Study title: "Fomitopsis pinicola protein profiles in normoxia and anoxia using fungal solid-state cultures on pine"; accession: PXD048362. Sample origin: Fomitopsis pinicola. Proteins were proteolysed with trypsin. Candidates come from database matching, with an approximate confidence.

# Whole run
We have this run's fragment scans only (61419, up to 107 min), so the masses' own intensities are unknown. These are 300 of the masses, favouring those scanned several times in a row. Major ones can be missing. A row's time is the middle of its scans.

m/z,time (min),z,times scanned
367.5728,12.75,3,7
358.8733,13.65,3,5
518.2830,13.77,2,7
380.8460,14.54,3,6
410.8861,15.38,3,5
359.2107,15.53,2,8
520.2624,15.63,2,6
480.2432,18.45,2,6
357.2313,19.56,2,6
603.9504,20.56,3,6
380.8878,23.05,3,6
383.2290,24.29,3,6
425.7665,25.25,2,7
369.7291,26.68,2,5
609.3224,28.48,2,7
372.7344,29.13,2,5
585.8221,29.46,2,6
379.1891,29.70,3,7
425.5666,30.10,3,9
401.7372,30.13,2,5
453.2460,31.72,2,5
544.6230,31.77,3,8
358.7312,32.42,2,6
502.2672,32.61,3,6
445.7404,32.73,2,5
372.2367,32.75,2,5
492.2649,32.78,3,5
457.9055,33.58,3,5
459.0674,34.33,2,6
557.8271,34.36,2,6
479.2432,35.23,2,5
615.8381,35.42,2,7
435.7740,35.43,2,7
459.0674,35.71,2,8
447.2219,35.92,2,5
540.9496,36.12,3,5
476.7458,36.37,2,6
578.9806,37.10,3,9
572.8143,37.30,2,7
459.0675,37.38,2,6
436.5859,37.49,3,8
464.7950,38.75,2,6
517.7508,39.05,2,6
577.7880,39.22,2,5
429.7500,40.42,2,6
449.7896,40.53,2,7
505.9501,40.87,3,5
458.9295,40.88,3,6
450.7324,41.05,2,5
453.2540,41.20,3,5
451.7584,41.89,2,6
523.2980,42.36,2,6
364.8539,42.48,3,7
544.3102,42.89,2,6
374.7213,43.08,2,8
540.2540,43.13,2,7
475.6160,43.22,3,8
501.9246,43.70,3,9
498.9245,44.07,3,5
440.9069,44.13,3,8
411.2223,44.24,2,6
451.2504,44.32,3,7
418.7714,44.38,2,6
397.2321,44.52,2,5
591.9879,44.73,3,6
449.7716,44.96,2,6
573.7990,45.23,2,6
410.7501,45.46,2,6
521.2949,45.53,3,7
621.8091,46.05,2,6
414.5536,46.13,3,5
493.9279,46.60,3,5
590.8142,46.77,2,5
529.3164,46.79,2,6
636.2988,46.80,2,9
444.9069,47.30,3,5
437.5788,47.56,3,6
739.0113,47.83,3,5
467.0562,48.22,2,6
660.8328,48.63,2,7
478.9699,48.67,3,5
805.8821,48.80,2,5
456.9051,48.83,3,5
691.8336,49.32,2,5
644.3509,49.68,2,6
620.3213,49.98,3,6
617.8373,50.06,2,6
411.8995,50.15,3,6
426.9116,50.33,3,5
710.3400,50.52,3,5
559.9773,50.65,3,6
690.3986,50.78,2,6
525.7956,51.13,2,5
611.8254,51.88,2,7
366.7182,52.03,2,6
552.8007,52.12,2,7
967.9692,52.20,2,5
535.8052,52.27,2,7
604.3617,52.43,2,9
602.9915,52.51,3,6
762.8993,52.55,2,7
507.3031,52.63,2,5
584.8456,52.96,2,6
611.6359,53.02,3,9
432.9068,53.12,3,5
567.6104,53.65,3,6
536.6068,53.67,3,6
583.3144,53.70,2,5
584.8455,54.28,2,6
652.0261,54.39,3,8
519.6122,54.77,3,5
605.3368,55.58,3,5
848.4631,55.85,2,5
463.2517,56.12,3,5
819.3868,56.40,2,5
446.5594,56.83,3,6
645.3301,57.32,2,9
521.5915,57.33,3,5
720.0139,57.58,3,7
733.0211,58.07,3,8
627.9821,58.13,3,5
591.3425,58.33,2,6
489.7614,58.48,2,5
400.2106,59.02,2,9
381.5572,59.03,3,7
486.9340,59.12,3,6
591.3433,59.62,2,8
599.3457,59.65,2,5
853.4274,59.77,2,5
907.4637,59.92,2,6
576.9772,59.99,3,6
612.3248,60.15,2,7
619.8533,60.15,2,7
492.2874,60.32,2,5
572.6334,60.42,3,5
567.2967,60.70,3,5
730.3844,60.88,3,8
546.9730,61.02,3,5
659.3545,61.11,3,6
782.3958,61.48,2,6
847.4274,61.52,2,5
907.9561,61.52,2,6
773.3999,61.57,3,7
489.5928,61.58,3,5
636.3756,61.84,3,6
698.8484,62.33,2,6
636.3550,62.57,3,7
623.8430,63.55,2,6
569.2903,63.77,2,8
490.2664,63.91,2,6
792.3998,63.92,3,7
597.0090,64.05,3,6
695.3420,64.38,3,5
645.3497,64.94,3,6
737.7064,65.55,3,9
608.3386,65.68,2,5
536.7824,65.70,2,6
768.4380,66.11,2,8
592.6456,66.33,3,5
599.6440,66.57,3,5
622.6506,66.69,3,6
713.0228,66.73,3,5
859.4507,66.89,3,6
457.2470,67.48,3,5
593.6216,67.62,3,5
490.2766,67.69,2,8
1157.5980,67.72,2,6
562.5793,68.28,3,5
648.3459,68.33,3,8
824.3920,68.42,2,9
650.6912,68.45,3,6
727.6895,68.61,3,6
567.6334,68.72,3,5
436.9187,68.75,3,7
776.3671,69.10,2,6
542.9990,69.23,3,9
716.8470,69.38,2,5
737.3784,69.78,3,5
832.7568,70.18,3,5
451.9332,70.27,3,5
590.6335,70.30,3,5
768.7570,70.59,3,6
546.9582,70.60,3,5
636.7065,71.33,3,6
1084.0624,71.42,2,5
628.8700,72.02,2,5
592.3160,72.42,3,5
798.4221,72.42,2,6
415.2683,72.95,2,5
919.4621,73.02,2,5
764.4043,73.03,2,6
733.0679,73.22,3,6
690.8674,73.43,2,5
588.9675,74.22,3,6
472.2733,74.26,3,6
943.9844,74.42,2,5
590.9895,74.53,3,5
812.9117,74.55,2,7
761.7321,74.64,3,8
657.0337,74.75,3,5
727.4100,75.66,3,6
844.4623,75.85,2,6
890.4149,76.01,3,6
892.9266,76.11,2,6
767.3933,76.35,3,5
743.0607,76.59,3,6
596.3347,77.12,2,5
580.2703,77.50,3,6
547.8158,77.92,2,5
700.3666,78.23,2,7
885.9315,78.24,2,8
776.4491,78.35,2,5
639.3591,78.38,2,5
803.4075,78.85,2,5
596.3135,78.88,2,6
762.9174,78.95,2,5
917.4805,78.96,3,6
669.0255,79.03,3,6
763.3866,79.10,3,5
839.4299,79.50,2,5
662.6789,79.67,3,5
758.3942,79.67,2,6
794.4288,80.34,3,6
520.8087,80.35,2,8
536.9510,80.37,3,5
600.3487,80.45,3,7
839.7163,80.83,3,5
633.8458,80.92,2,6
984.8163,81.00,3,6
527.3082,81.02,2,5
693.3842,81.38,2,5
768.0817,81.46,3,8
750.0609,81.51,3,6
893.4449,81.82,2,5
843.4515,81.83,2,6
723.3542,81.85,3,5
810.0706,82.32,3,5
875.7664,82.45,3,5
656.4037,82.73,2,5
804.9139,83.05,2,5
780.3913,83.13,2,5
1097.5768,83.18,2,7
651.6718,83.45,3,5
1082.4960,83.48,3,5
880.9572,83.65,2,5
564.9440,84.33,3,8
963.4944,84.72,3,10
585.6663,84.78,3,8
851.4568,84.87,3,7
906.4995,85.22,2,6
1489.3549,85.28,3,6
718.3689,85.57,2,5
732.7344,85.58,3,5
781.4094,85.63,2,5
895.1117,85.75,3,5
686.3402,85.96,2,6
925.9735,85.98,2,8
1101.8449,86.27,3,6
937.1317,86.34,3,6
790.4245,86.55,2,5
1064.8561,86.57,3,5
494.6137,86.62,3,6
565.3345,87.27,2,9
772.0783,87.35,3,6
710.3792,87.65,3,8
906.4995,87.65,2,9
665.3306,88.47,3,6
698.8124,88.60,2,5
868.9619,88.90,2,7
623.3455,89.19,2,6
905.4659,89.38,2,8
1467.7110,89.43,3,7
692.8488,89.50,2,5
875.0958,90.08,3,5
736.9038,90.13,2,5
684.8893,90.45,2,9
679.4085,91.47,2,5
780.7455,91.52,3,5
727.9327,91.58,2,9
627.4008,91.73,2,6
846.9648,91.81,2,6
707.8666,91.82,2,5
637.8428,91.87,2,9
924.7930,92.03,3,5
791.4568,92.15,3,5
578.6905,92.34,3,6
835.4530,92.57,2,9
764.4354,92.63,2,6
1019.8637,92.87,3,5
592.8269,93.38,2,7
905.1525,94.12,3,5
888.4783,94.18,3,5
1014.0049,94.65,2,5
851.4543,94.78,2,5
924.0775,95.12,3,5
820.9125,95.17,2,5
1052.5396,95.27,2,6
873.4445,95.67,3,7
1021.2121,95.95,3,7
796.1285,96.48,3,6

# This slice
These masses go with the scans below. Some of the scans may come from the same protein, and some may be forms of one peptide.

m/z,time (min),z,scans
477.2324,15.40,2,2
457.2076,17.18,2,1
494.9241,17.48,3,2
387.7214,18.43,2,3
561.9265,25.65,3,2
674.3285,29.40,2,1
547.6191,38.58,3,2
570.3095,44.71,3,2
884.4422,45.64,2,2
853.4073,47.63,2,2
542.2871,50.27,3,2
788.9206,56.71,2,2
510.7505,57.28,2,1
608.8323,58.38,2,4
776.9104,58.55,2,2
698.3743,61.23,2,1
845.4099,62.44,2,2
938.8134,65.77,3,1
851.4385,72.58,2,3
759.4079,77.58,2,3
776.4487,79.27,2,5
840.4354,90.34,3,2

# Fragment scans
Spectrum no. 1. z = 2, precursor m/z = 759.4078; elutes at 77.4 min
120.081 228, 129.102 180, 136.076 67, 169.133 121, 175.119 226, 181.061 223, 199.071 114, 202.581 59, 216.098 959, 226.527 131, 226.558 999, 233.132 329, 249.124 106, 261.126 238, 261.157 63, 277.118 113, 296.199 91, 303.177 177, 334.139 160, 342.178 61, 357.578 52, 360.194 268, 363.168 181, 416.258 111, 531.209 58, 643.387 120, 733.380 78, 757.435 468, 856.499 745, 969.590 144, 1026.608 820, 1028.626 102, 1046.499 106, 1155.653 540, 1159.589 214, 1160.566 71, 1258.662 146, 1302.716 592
Ion assignments:
y1	175.119
y2	303.177
y3	416.258
y5	643.387
y6	757.435
y7	856.499
y8	969.590
y9	1026.608
y10	1155.653
y11	1302.716
b2	216.098
b3	363.168
b2-NH3	199.071
int(FE-CO)	249.124
int(FE)	277.118
int(FEG)	334.139
int(NNL)	342.178
Imm-F	120.081
Match: SQFEGLVNNLIQR, 99%
Looks chimeric with: M(ox)LVLDEADELLNK [z=2] - b2 261.126, y2 261.157, b3 360.194, y9 1046.499, y10 1159.589, y11 1258.662

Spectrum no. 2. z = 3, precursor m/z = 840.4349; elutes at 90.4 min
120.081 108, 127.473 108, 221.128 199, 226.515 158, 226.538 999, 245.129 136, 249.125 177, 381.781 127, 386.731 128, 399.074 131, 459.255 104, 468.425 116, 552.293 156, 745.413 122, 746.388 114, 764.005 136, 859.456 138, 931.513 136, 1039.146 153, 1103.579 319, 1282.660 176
Ion assignments:
y5	459.255
y9	859.456
y11	1103.579
y11²⁺	552.293
y5-H2O²⁺	221.128
Imm-F	120.081
Match: IELSSTSQTEINLPFITADASGPK, 60%

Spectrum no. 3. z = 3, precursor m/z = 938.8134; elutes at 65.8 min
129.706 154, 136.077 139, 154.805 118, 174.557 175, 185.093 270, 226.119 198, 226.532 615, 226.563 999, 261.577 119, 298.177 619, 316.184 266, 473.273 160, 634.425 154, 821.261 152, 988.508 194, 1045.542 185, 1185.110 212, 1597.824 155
Ion assignments:
y4	473.273
y9	988.508
y10	1045.542
b3	316.184
b2-H2O	185.093
b3-H2O	298.177
Match: TTLMPQFLTQGPPATANGPPSPHPTQK, 60%

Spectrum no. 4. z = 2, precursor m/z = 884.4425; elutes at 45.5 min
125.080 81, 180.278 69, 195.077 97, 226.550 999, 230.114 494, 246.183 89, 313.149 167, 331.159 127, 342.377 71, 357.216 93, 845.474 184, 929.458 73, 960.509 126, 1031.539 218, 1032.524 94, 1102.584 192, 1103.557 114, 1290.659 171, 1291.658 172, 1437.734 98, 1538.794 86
Ion assignments:
y2	246.183
y8	845.474
y9	960.509
y10	1031.539
y11	1102.584
y13	1290.659
y14	1437.734
y15	1538.794
b2	230.114
b3	331.159
y3-H2O	357.216
b3-H2O	313.149
y13 13C	1291.658
Match: TQTFSTAADGQTAIEVK, 99%

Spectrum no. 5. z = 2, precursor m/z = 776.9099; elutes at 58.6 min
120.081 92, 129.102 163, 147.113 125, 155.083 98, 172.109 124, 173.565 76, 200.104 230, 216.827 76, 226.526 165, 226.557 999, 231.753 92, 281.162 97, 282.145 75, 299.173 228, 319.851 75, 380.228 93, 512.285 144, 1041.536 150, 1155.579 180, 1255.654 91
Ion assignments:
y1	147.113
y10	1155.579
b2	200.104
b3	299.173
b5	512.285
b10	1041.536
y1-H2O	129.102
b3-H2O	281.162
b3-NH3	282.145
b4-H2O	380.228
a2	172.109
Imm-F	120.081
Match: QAVVNSQNTVFAFK, 90%

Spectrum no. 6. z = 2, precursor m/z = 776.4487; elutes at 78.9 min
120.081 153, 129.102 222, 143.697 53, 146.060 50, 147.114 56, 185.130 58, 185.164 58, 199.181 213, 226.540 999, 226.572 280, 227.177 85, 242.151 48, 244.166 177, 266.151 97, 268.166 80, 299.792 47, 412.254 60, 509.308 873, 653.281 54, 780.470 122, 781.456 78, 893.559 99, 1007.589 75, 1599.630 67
Ion assignments:
y1	147.114
y2	244.166
y4	412.254
y5	509.308
y8	780.470
y9	893.559
y10	1007.589
b2	227.177
y1-H2O	129.102
a2	199.181
int(PPA)	266.151
int(GIP)	268.166
Imm-F	120.081
Match: LLGNFNLTGIPPAPK, 99%

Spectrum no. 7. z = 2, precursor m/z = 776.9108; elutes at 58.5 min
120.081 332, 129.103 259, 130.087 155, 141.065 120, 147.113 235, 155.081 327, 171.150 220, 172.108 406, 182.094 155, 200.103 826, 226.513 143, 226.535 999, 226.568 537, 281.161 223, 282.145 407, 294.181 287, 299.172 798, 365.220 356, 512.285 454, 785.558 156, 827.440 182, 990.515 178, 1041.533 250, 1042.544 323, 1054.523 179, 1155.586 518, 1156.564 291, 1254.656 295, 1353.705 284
The same precursor as scan 5 and at about the same time. Shared peaks include scan 5's b2, b3, b5, b10, y1 and y10.
Ion assignments:
y1	147.113
y2	294.181
y3	365.220
y10	1155.586
y11	1254.656
y12	1353.705
b2	200.103
b3	299.172
b5	512.285
b10	1041.533
y1-H2O	129.103
y1-NH3	130.087
b2-H2O	182.094
b3-H2O	281.161
b3-NH3	282.145
a2	172.108
Imm-F	120.081
b10 13C	1042.544
Match: QAVVNSQNTVFAFK, 99%

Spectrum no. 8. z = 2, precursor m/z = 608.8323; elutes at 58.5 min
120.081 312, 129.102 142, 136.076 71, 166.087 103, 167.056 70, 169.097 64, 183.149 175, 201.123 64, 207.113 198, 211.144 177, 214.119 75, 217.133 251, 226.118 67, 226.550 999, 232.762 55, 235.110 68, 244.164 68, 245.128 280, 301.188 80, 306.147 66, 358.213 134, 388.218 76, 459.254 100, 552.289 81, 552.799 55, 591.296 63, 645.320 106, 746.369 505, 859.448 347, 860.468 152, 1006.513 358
Ion assignments:
y2	244.164
y3	301.188
y4	388.218
y5	459.254
y7	645.320
y8	746.369
y9	859.448
y10	1006.513
y11²⁺	552.289
b2	211.144
b3	358.213
y1-H2O	129.102
a2	183.149
int(PF-CO)	217.133
int(PF)	245.128
Imm-F	120.081
Match: LPFITADASGPK, 99%

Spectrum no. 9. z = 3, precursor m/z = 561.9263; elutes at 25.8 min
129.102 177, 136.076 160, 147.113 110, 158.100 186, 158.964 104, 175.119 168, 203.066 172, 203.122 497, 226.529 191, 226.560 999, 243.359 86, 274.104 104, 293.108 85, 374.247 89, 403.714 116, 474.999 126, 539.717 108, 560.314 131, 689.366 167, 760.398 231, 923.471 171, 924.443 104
Ion assignments:
y1	175.119
y3	374.247
y5	560.314
y6	689.366
y7	760.398
y8	923.471
a2	203.122
int(SDA)	274.104
Imm-Y	136.076
Match: MVSDAEQYAEADKAR, 90%

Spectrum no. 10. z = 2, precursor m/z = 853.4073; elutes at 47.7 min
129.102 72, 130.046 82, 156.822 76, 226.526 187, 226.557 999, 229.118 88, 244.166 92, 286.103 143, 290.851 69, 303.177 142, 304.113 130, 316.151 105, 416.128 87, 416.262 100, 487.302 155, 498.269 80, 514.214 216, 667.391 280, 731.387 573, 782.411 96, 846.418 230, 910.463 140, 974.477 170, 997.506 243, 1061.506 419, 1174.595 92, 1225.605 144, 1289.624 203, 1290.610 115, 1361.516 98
Ion assignments:
y2	303.177
y3	416.262
y4	487.302
y6	731.387
y7	846.418
y8	974.477
y9	1061.506
y10	1174.595
y11	1289.624
b3	304.113
y6-CH4SO	667.391
y9-CH4SO	997.506
b3-H2O	286.103
b5-H2O	514.214
int(LD)	229.118
int(SLD)	316.151
Match: ESSLDLSQDPM(ox)AIQR, 99%

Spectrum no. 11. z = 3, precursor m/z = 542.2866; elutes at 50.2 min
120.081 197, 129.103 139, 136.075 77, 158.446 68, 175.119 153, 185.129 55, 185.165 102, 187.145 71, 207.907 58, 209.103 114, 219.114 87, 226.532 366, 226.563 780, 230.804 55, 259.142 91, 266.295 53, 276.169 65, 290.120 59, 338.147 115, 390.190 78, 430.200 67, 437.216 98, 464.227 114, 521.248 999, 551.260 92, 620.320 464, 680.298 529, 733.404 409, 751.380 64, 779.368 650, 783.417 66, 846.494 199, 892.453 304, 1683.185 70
Ion assignments:
y1	175.119
y2	276.169
y4	464.227
y5	521.248
y6	620.320
y7	733.404
y8	846.494
b2	209.103
b3	338.147
b4	437.216
b4²⁺	219.114
b5	551.260
b6	680.298
b7	779.368
b7²⁺	390.190
b8	892.453
y2-NH3	259.142
a7	751.380
int(GMT)	290.120
Match: AHEVNEVILVGGMTR, 99%

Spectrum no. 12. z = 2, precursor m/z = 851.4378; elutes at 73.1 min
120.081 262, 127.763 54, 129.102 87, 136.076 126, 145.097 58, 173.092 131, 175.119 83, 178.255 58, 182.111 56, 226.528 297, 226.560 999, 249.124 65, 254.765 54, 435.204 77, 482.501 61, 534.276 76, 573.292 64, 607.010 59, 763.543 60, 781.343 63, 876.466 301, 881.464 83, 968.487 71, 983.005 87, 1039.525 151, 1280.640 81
Ion assignments:
y3	435.204
y4	534.276
y7	881.464
y8	968.487
y9	1039.525
b2	173.092
y1-H2O	129.102
a2	145.097
Imm-F	120.081
Imm-Y	136.076
Match: TAFTGALASYAIVC(cam)QK as its M+1 isotope, 90%

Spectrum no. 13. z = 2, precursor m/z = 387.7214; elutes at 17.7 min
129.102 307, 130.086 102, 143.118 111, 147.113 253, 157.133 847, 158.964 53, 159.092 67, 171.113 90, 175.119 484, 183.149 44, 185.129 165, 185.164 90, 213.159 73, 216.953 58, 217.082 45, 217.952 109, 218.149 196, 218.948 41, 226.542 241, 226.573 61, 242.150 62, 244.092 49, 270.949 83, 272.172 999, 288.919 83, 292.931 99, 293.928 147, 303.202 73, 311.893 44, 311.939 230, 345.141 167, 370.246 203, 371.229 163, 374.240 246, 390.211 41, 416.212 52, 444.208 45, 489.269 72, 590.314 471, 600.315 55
Ion assignments:
y1	147.113
y3	303.202
y4	374.240
y5	489.269
y6	590.314
b2	185.129
y1-H2O	129.102
y1-NH3	130.086
a2	157.133
int(DAG)	244.092
int(TDAG)	345.141
Match: ALTDAGVK, 99%

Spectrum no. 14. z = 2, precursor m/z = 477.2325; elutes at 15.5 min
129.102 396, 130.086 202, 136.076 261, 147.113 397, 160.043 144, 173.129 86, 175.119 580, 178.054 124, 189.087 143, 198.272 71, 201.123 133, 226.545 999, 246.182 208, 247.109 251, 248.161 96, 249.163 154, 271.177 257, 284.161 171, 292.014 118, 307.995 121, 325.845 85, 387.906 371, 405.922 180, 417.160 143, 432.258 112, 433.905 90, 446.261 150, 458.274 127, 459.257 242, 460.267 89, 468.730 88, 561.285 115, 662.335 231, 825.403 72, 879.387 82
Ion assignments:
y1	147.113
y2	246.182
y4	446.261
y5	561.285
y6	662.335
y7	825.403
y1-H2O	129.102
y1-NH3	130.086
int(TDAE)	417.160
Imm-Y	136.076
Match: QYTDAEVK, 99%

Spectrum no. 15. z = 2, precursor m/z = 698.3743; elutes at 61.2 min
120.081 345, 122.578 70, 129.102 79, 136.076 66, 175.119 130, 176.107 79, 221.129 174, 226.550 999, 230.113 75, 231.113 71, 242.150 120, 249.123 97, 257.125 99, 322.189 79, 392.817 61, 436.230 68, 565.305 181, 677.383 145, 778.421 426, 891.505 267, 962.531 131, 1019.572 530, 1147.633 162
Ion assignments:
y1	175.119
y2	322.189
y3	436.230
y5	677.383
y6	778.421
y7	891.505
y8	962.531
y9	1019.572
y10	1147.633
b2	249.123
y10-H2O²⁺	565.305
b2-H2O	231.113
a2	221.129
int(TQ)	230.113
int(QL)	242.150
int(QGA)	257.125
Imm-F	120.081
Match: FTQGAITQLNFR, 99%

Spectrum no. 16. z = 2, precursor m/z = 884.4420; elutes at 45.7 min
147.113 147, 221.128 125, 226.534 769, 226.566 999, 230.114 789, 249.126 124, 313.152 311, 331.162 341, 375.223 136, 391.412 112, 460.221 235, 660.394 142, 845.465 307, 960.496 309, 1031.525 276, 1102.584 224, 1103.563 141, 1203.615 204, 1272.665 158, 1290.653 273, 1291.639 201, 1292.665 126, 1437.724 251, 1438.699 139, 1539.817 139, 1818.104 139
The same precursor as scan 4 and at about the same time. The peaks in common include that scan's b2, b3, y8, y9, y10, y11, y13 and y14.
Ion assignments:
y1	147.113
y3	375.223
y6	660.394
y8	845.465
y9	960.496
y10	1031.525
y11	1102.584
y12	1203.615
y13	1290.653
y14	1437.724
b2	230.114
b3	331.162
b3-H2O	313.152
b4-H2O	460.221
int(TF-CO)	221.128
int(TF)	249.126
Match: TQTFSTAADGQTAIEVK, 99%

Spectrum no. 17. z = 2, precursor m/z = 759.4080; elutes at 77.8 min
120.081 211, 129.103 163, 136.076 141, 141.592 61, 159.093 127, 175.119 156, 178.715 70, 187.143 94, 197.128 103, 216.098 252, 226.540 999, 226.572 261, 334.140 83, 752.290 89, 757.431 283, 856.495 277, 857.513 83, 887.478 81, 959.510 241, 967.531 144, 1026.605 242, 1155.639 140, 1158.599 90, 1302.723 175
The same precursor as scan 1 and at about the same time. Shared peaks include scan 1's b2, y1, y6, y7, y9, y10 and y11.
Ion assignments:
y1	175.119
y6	757.431
y7	856.495
y9	1026.605
y10	1155.639
y11	1302.723
b2	216.098
int(FEG)	334.140
Imm-F	120.081
Match: SQFEGLVNNLIQR, 99%

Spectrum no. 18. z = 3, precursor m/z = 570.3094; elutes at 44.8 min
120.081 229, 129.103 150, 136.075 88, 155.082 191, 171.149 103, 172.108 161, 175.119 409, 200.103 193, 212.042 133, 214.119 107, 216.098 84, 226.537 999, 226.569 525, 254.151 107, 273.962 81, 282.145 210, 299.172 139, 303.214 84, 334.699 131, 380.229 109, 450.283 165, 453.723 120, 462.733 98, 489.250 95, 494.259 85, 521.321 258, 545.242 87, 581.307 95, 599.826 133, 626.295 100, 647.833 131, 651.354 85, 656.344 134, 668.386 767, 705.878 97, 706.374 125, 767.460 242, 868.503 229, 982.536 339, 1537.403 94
Against scan 7, this peptide measures about 156.10 Da heavier. The peaks in common include that scan's b2 and b3. Moved by the same mass: that scan's y1 to 303.214 (y2 here), y2 to 450.283 (y3 here), y3 to 521.321 (y4 here).
Ion assignments:
y1	175.119
y2	303.214
y3	450.283
y4	521.321
y5	668.386
y5²⁺	334.699
y6	767.460
y7	868.503
y8	982.536
y11²⁺	656.344
y12²⁺	705.878
b2	200.103
b3	299.172
y5-NH3	651.354
y11-NH3²⁺	647.833
b3-NH3	282.145
b4-H2O	380.229
b6-H2O	581.307
a2	172.108
int(VN)	214.119
int(SQ)	216.098
Imm-F	120.081
y12²⁺ 13C	706.374
Match: QAVVNSQNTVFAFKR, 99%

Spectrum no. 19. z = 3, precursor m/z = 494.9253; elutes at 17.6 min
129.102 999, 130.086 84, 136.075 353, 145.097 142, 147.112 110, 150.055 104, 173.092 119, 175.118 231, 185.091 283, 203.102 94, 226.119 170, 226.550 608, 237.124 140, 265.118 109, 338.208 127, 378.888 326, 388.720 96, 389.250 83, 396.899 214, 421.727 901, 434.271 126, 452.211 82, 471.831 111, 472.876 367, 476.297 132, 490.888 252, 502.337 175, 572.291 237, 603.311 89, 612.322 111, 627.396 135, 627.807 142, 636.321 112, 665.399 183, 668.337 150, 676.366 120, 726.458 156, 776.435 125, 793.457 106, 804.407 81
Ion assignments:
y1	147.112
y3	389.250
y4	502.337
y5	665.399
y6	793.457
y10²⁺	612.322
y11²⁺	676.366
y1-H2O	129.102
y1-NH3	130.086
y6-NH3	776.435
y6-NH3²⁺	388.720
y10-H2O²⁺	603.311
Imm-Y	136.075
Match: MKETAEQYLNKK, 99%

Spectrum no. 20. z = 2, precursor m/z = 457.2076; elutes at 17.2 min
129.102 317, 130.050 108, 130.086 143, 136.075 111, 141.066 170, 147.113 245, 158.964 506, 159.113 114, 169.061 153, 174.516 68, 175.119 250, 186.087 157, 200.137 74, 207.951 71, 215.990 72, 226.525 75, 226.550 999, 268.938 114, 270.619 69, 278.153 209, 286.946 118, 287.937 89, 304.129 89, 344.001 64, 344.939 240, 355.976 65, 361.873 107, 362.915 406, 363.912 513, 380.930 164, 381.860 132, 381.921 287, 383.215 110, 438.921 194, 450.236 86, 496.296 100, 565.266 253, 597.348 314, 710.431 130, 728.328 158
Ion assignments:
y1	147.113
y2	278.153
y4	450.236
y5	565.266
y6	728.328
b2	186.087
y1-H2O	129.102
y1-NH3	130.086
b2-NH3	169.061
Imm-Y	136.075
Match: ANYDTAMK, 99%

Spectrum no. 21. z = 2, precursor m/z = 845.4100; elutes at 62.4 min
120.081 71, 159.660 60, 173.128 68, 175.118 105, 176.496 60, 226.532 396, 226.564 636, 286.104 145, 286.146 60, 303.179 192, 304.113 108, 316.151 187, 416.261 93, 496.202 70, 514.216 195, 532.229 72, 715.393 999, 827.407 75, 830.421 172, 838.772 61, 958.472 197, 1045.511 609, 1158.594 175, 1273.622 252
Compared with scan 10, this peptide measures about 15.99 Da lighter. The peaks in common include that scan's b3, y2 and y3. Shifted by that mass: scan 10's y6 to 715.393, y7 to 830.421, y8 to 958.472, y9 to 1045.511, y10 to 1158.594.
Ion assignments:
y1	175.118
y2	303.179
y3	416.261
y6	715.393
y7	830.421
y8	958.472
y9	1045.511
y10	1158.594
y11	1273.622
b3	304.113
b5	532.229
y2-NH3	286.146
b3-H2O	286.104
b5-H2O	514.216
int(SLD)	316.151
Match: ESSLDLSQDPMAIQR, 99%

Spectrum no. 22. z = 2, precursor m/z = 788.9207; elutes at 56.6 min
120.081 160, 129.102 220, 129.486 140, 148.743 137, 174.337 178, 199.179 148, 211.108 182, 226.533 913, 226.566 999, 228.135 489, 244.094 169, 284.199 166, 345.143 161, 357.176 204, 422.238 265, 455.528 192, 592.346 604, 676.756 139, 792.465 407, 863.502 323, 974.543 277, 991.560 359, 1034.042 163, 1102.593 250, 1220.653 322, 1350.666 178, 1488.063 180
Ion assignments:
y3	422.238
y5	592.346
y7	792.465
y8	863.502
y9	991.560
y11	1220.653
b2	228.135
b3	357.176
y1-H2O	129.102
y9-NH3	974.543
y10-NH3	1102.593
b2-NH3	211.108
int(NE)	244.094
int(LGL)	284.199
int(NET)	345.143
Imm-F	120.081
Match: INETQQASLGLFQK, 99%

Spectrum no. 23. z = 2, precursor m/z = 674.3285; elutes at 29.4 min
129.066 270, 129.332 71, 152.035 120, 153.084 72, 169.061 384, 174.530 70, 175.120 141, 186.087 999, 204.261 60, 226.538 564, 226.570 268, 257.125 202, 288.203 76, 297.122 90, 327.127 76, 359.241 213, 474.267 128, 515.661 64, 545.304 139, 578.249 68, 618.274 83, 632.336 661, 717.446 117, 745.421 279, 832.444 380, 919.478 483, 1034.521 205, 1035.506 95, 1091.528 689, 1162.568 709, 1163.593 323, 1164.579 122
Ion assignments:
y1	175.120
y2	288.203
y3	359.241
y4	474.267
y5	545.304
y6	632.336
y7	745.421
y8	832.444
y9	919.478
y10	1034.521
y11	1091.528
y12	1162.568
b2	186.087
b3	257.125
b2-NH3	169.061
b4-NH3	297.122
int(AG)	129.066
Match: GQAGDSSISADAIR, 99%

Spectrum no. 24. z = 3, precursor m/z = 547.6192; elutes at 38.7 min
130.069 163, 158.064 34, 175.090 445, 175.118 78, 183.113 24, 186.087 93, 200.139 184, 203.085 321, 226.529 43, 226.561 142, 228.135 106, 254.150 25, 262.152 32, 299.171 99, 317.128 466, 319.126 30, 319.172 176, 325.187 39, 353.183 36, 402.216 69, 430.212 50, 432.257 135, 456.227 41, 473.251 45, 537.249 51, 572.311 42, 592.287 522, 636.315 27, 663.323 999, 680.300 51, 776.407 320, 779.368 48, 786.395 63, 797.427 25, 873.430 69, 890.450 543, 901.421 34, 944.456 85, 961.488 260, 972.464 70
Against scan 11, the neutral mass is about 16.00 Da heavier. The peaks in common include that scan's b6, b7 and y1. Moved by the same mass: scan 11's y5 to 537.249, y6 to 636.315.
Ion assignments:
y1	175.118
y5	537.249
y6	636.315
b6	680.300
b7	779.368
y5-CH4SO	473.251
y14-H2O²⁺	776.407
b11-H2O²⁺	572.311
Match: AHEVNEVILVGGM(ox)TR, 90%
Looks chimeric with: MANLAC(cam)IGSR [z=2] - b2 203.085, y2 262.152, b3 317.128, y3 319.172, b4 430.212, y4 432.257, y5 592.287, y6 663.323, y8 890.450, y9 961.488

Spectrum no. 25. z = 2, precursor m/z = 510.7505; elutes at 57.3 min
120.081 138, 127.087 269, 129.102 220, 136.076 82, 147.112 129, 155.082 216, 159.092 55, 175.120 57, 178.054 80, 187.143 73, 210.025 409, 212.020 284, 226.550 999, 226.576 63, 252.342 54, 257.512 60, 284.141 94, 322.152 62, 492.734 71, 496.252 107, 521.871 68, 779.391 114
Ion assignments:
y1	147.112
y3	496.252
y5	779.391
b2	155.082
y1-H2O	129.102
a2	127.087
Imm-Y	136.076
Imm-W	159.092
Match: GPSPWWYK, 95%

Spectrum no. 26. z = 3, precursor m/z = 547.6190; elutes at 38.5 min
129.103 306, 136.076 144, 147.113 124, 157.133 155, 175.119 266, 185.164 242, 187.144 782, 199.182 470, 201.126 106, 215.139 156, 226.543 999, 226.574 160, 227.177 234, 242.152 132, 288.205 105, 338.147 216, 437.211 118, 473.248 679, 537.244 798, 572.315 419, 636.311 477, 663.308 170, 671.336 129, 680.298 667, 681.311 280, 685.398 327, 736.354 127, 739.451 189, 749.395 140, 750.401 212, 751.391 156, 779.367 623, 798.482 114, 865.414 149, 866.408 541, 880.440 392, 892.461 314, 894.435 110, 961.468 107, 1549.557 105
Same precursor as scan 24 and at about the same time. Recurring here: that scan's b6, b7, y1, y5 and y6.
Ion assignments:
y1	175.119
y5	537.244
y6	636.311
y7	749.395
b3	338.147
b4	437.211
b6	680.298
b7	779.367
b8	892.461
y5-CH4SO	473.248
y7-CH4SO	685.398
y8-CH4SO	798.482
b11-H2O²⁺	572.315
Match: AHEVNEVILVGGM(ox)TR, 99%

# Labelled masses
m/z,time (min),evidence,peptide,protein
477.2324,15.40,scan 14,QYTDAEVK,"Iron-sulfur cluster biogenesis chaperone, mitochondrial (S8G810)"
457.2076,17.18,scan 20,ANYDTAMK,Endoplasmic reticulum protein (S8FBZ7)
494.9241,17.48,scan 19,MKETAEQYLNKK,"Iron-sulfur cluster biogenesis chaperone, mitochondrial (S8G810)"
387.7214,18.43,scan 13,ALTDAGVK,"Iron-sulfur cluster biogenesis chaperone, mitochondrial (S8G810)"
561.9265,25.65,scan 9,MVSDAEQYAEADKAR,"Iron-sulfur cluster biogenesis chaperone, mitochondrial (S8G810)"
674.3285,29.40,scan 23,GQAGDSSISADAIR,"Iron-sulfur cluster biogenesis chaperone, mitochondrial (S8G810)"
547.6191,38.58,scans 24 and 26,AHEVNEVILVGGM(ox)TR,"Iron-sulfur cluster biogenesis chaperone, mitochondrial (S8G810)"
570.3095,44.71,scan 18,QAVVNSQNTVFAFKR,"Iron-sulfur cluster biogenesis chaperone, mitochondrial (S8G810)"
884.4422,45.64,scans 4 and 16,TQTFSTAADGQTAIEVK,"Iron-sulfur cluster biogenesis chaperone, mitochondrial (S8G810)"
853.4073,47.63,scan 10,ESSLDLSQDPM(ox)AIQR,"Iron-sulfur cluster biogenesis chaperone, mitochondrial (S8G810)"
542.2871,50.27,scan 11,AHEVNEVILVGGMTR,"Iron-sulfur cluster biogenesis chaperone, mitochondrial (S8G810)"
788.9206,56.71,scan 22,INETQQASLGLFQK,"Iron-sulfur cluster biogenesis chaperone, mitochondrial (S8G810)"
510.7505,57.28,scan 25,GPSPWWYK,Endoplasmic reticulum protein (S8FBZ7)
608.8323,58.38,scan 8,LPFITADASGPK,"Iron-sulfur cluster biogenesis chaperone, mitochondrial (S8G810)"
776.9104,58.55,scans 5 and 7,QAVVNSQNTVFAFK,"Iron-sulfur cluster biogenesis chaperone, mitochondrial (S8G810)"
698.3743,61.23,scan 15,FTQGAITQLNFR,Endoplasmic reticulum protein (S8FBZ7)
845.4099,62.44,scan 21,ESSLDLSQDPMAIQR,"Iron-sulfur cluster biogenesis chaperone, mitochondrial (S8G810)"
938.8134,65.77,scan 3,TTLMPQFLTQGPPATANGPPSPHPTQK (uncertain),"Endoplasmic reticulum protein (S8FBZ7), if the peptide is right"
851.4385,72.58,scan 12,TAFTGALASYAIVC(cam)QK as its M+1 isotope,Endoplasmic reticulum protein (S8FBZ7)
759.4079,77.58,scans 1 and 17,SQFEGLVNNLIQR,"Iron-sulfur cluster biogenesis chaperone, mitochondrial (S8G810)"
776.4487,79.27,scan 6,LLGNFNLTGIPPAPK,"Iron-sulfur cluster biogenesis chaperone, mitochondrial (S8G810)"
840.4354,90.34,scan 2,IELSSTSQTEINLPFITADASGPK (uncertain),"Iron-sulfur cluster biogenesis chaperone, mitochondrial (S8G810), if the peptide is right"

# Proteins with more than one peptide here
- Scans 1, 4, 5, 6, 7, 8, 9, 10, 11, 13, 14, 16, 17, 18, 19, 21, 22, 23, 24 and 26: 14 peptides of Iron-sulfur cluster biogenesis chaperone, mitochondrial (FOMPIDRAFT_1044710, S8G810, Fomitopsis schrenkii). These scans cover residues 90-104, 109-116, 160-171, 279-293, 315-326, 335-347, 355-377, 455-471, 485-499, 547-561, 611-624 and 627-640 of its 666 residues. Scan 2 may belong here too.
- Scans 12, 15, 20 and 25: 4 peptides of Endoplasmic reticulum protein (FOMPIDRAFT_1024353, S8FBZ7, Fomitopsis schrenkii). These scans cover residues 32-55, 146-153 and 196-207 of its 253 residues. Scan 3 may belong here too.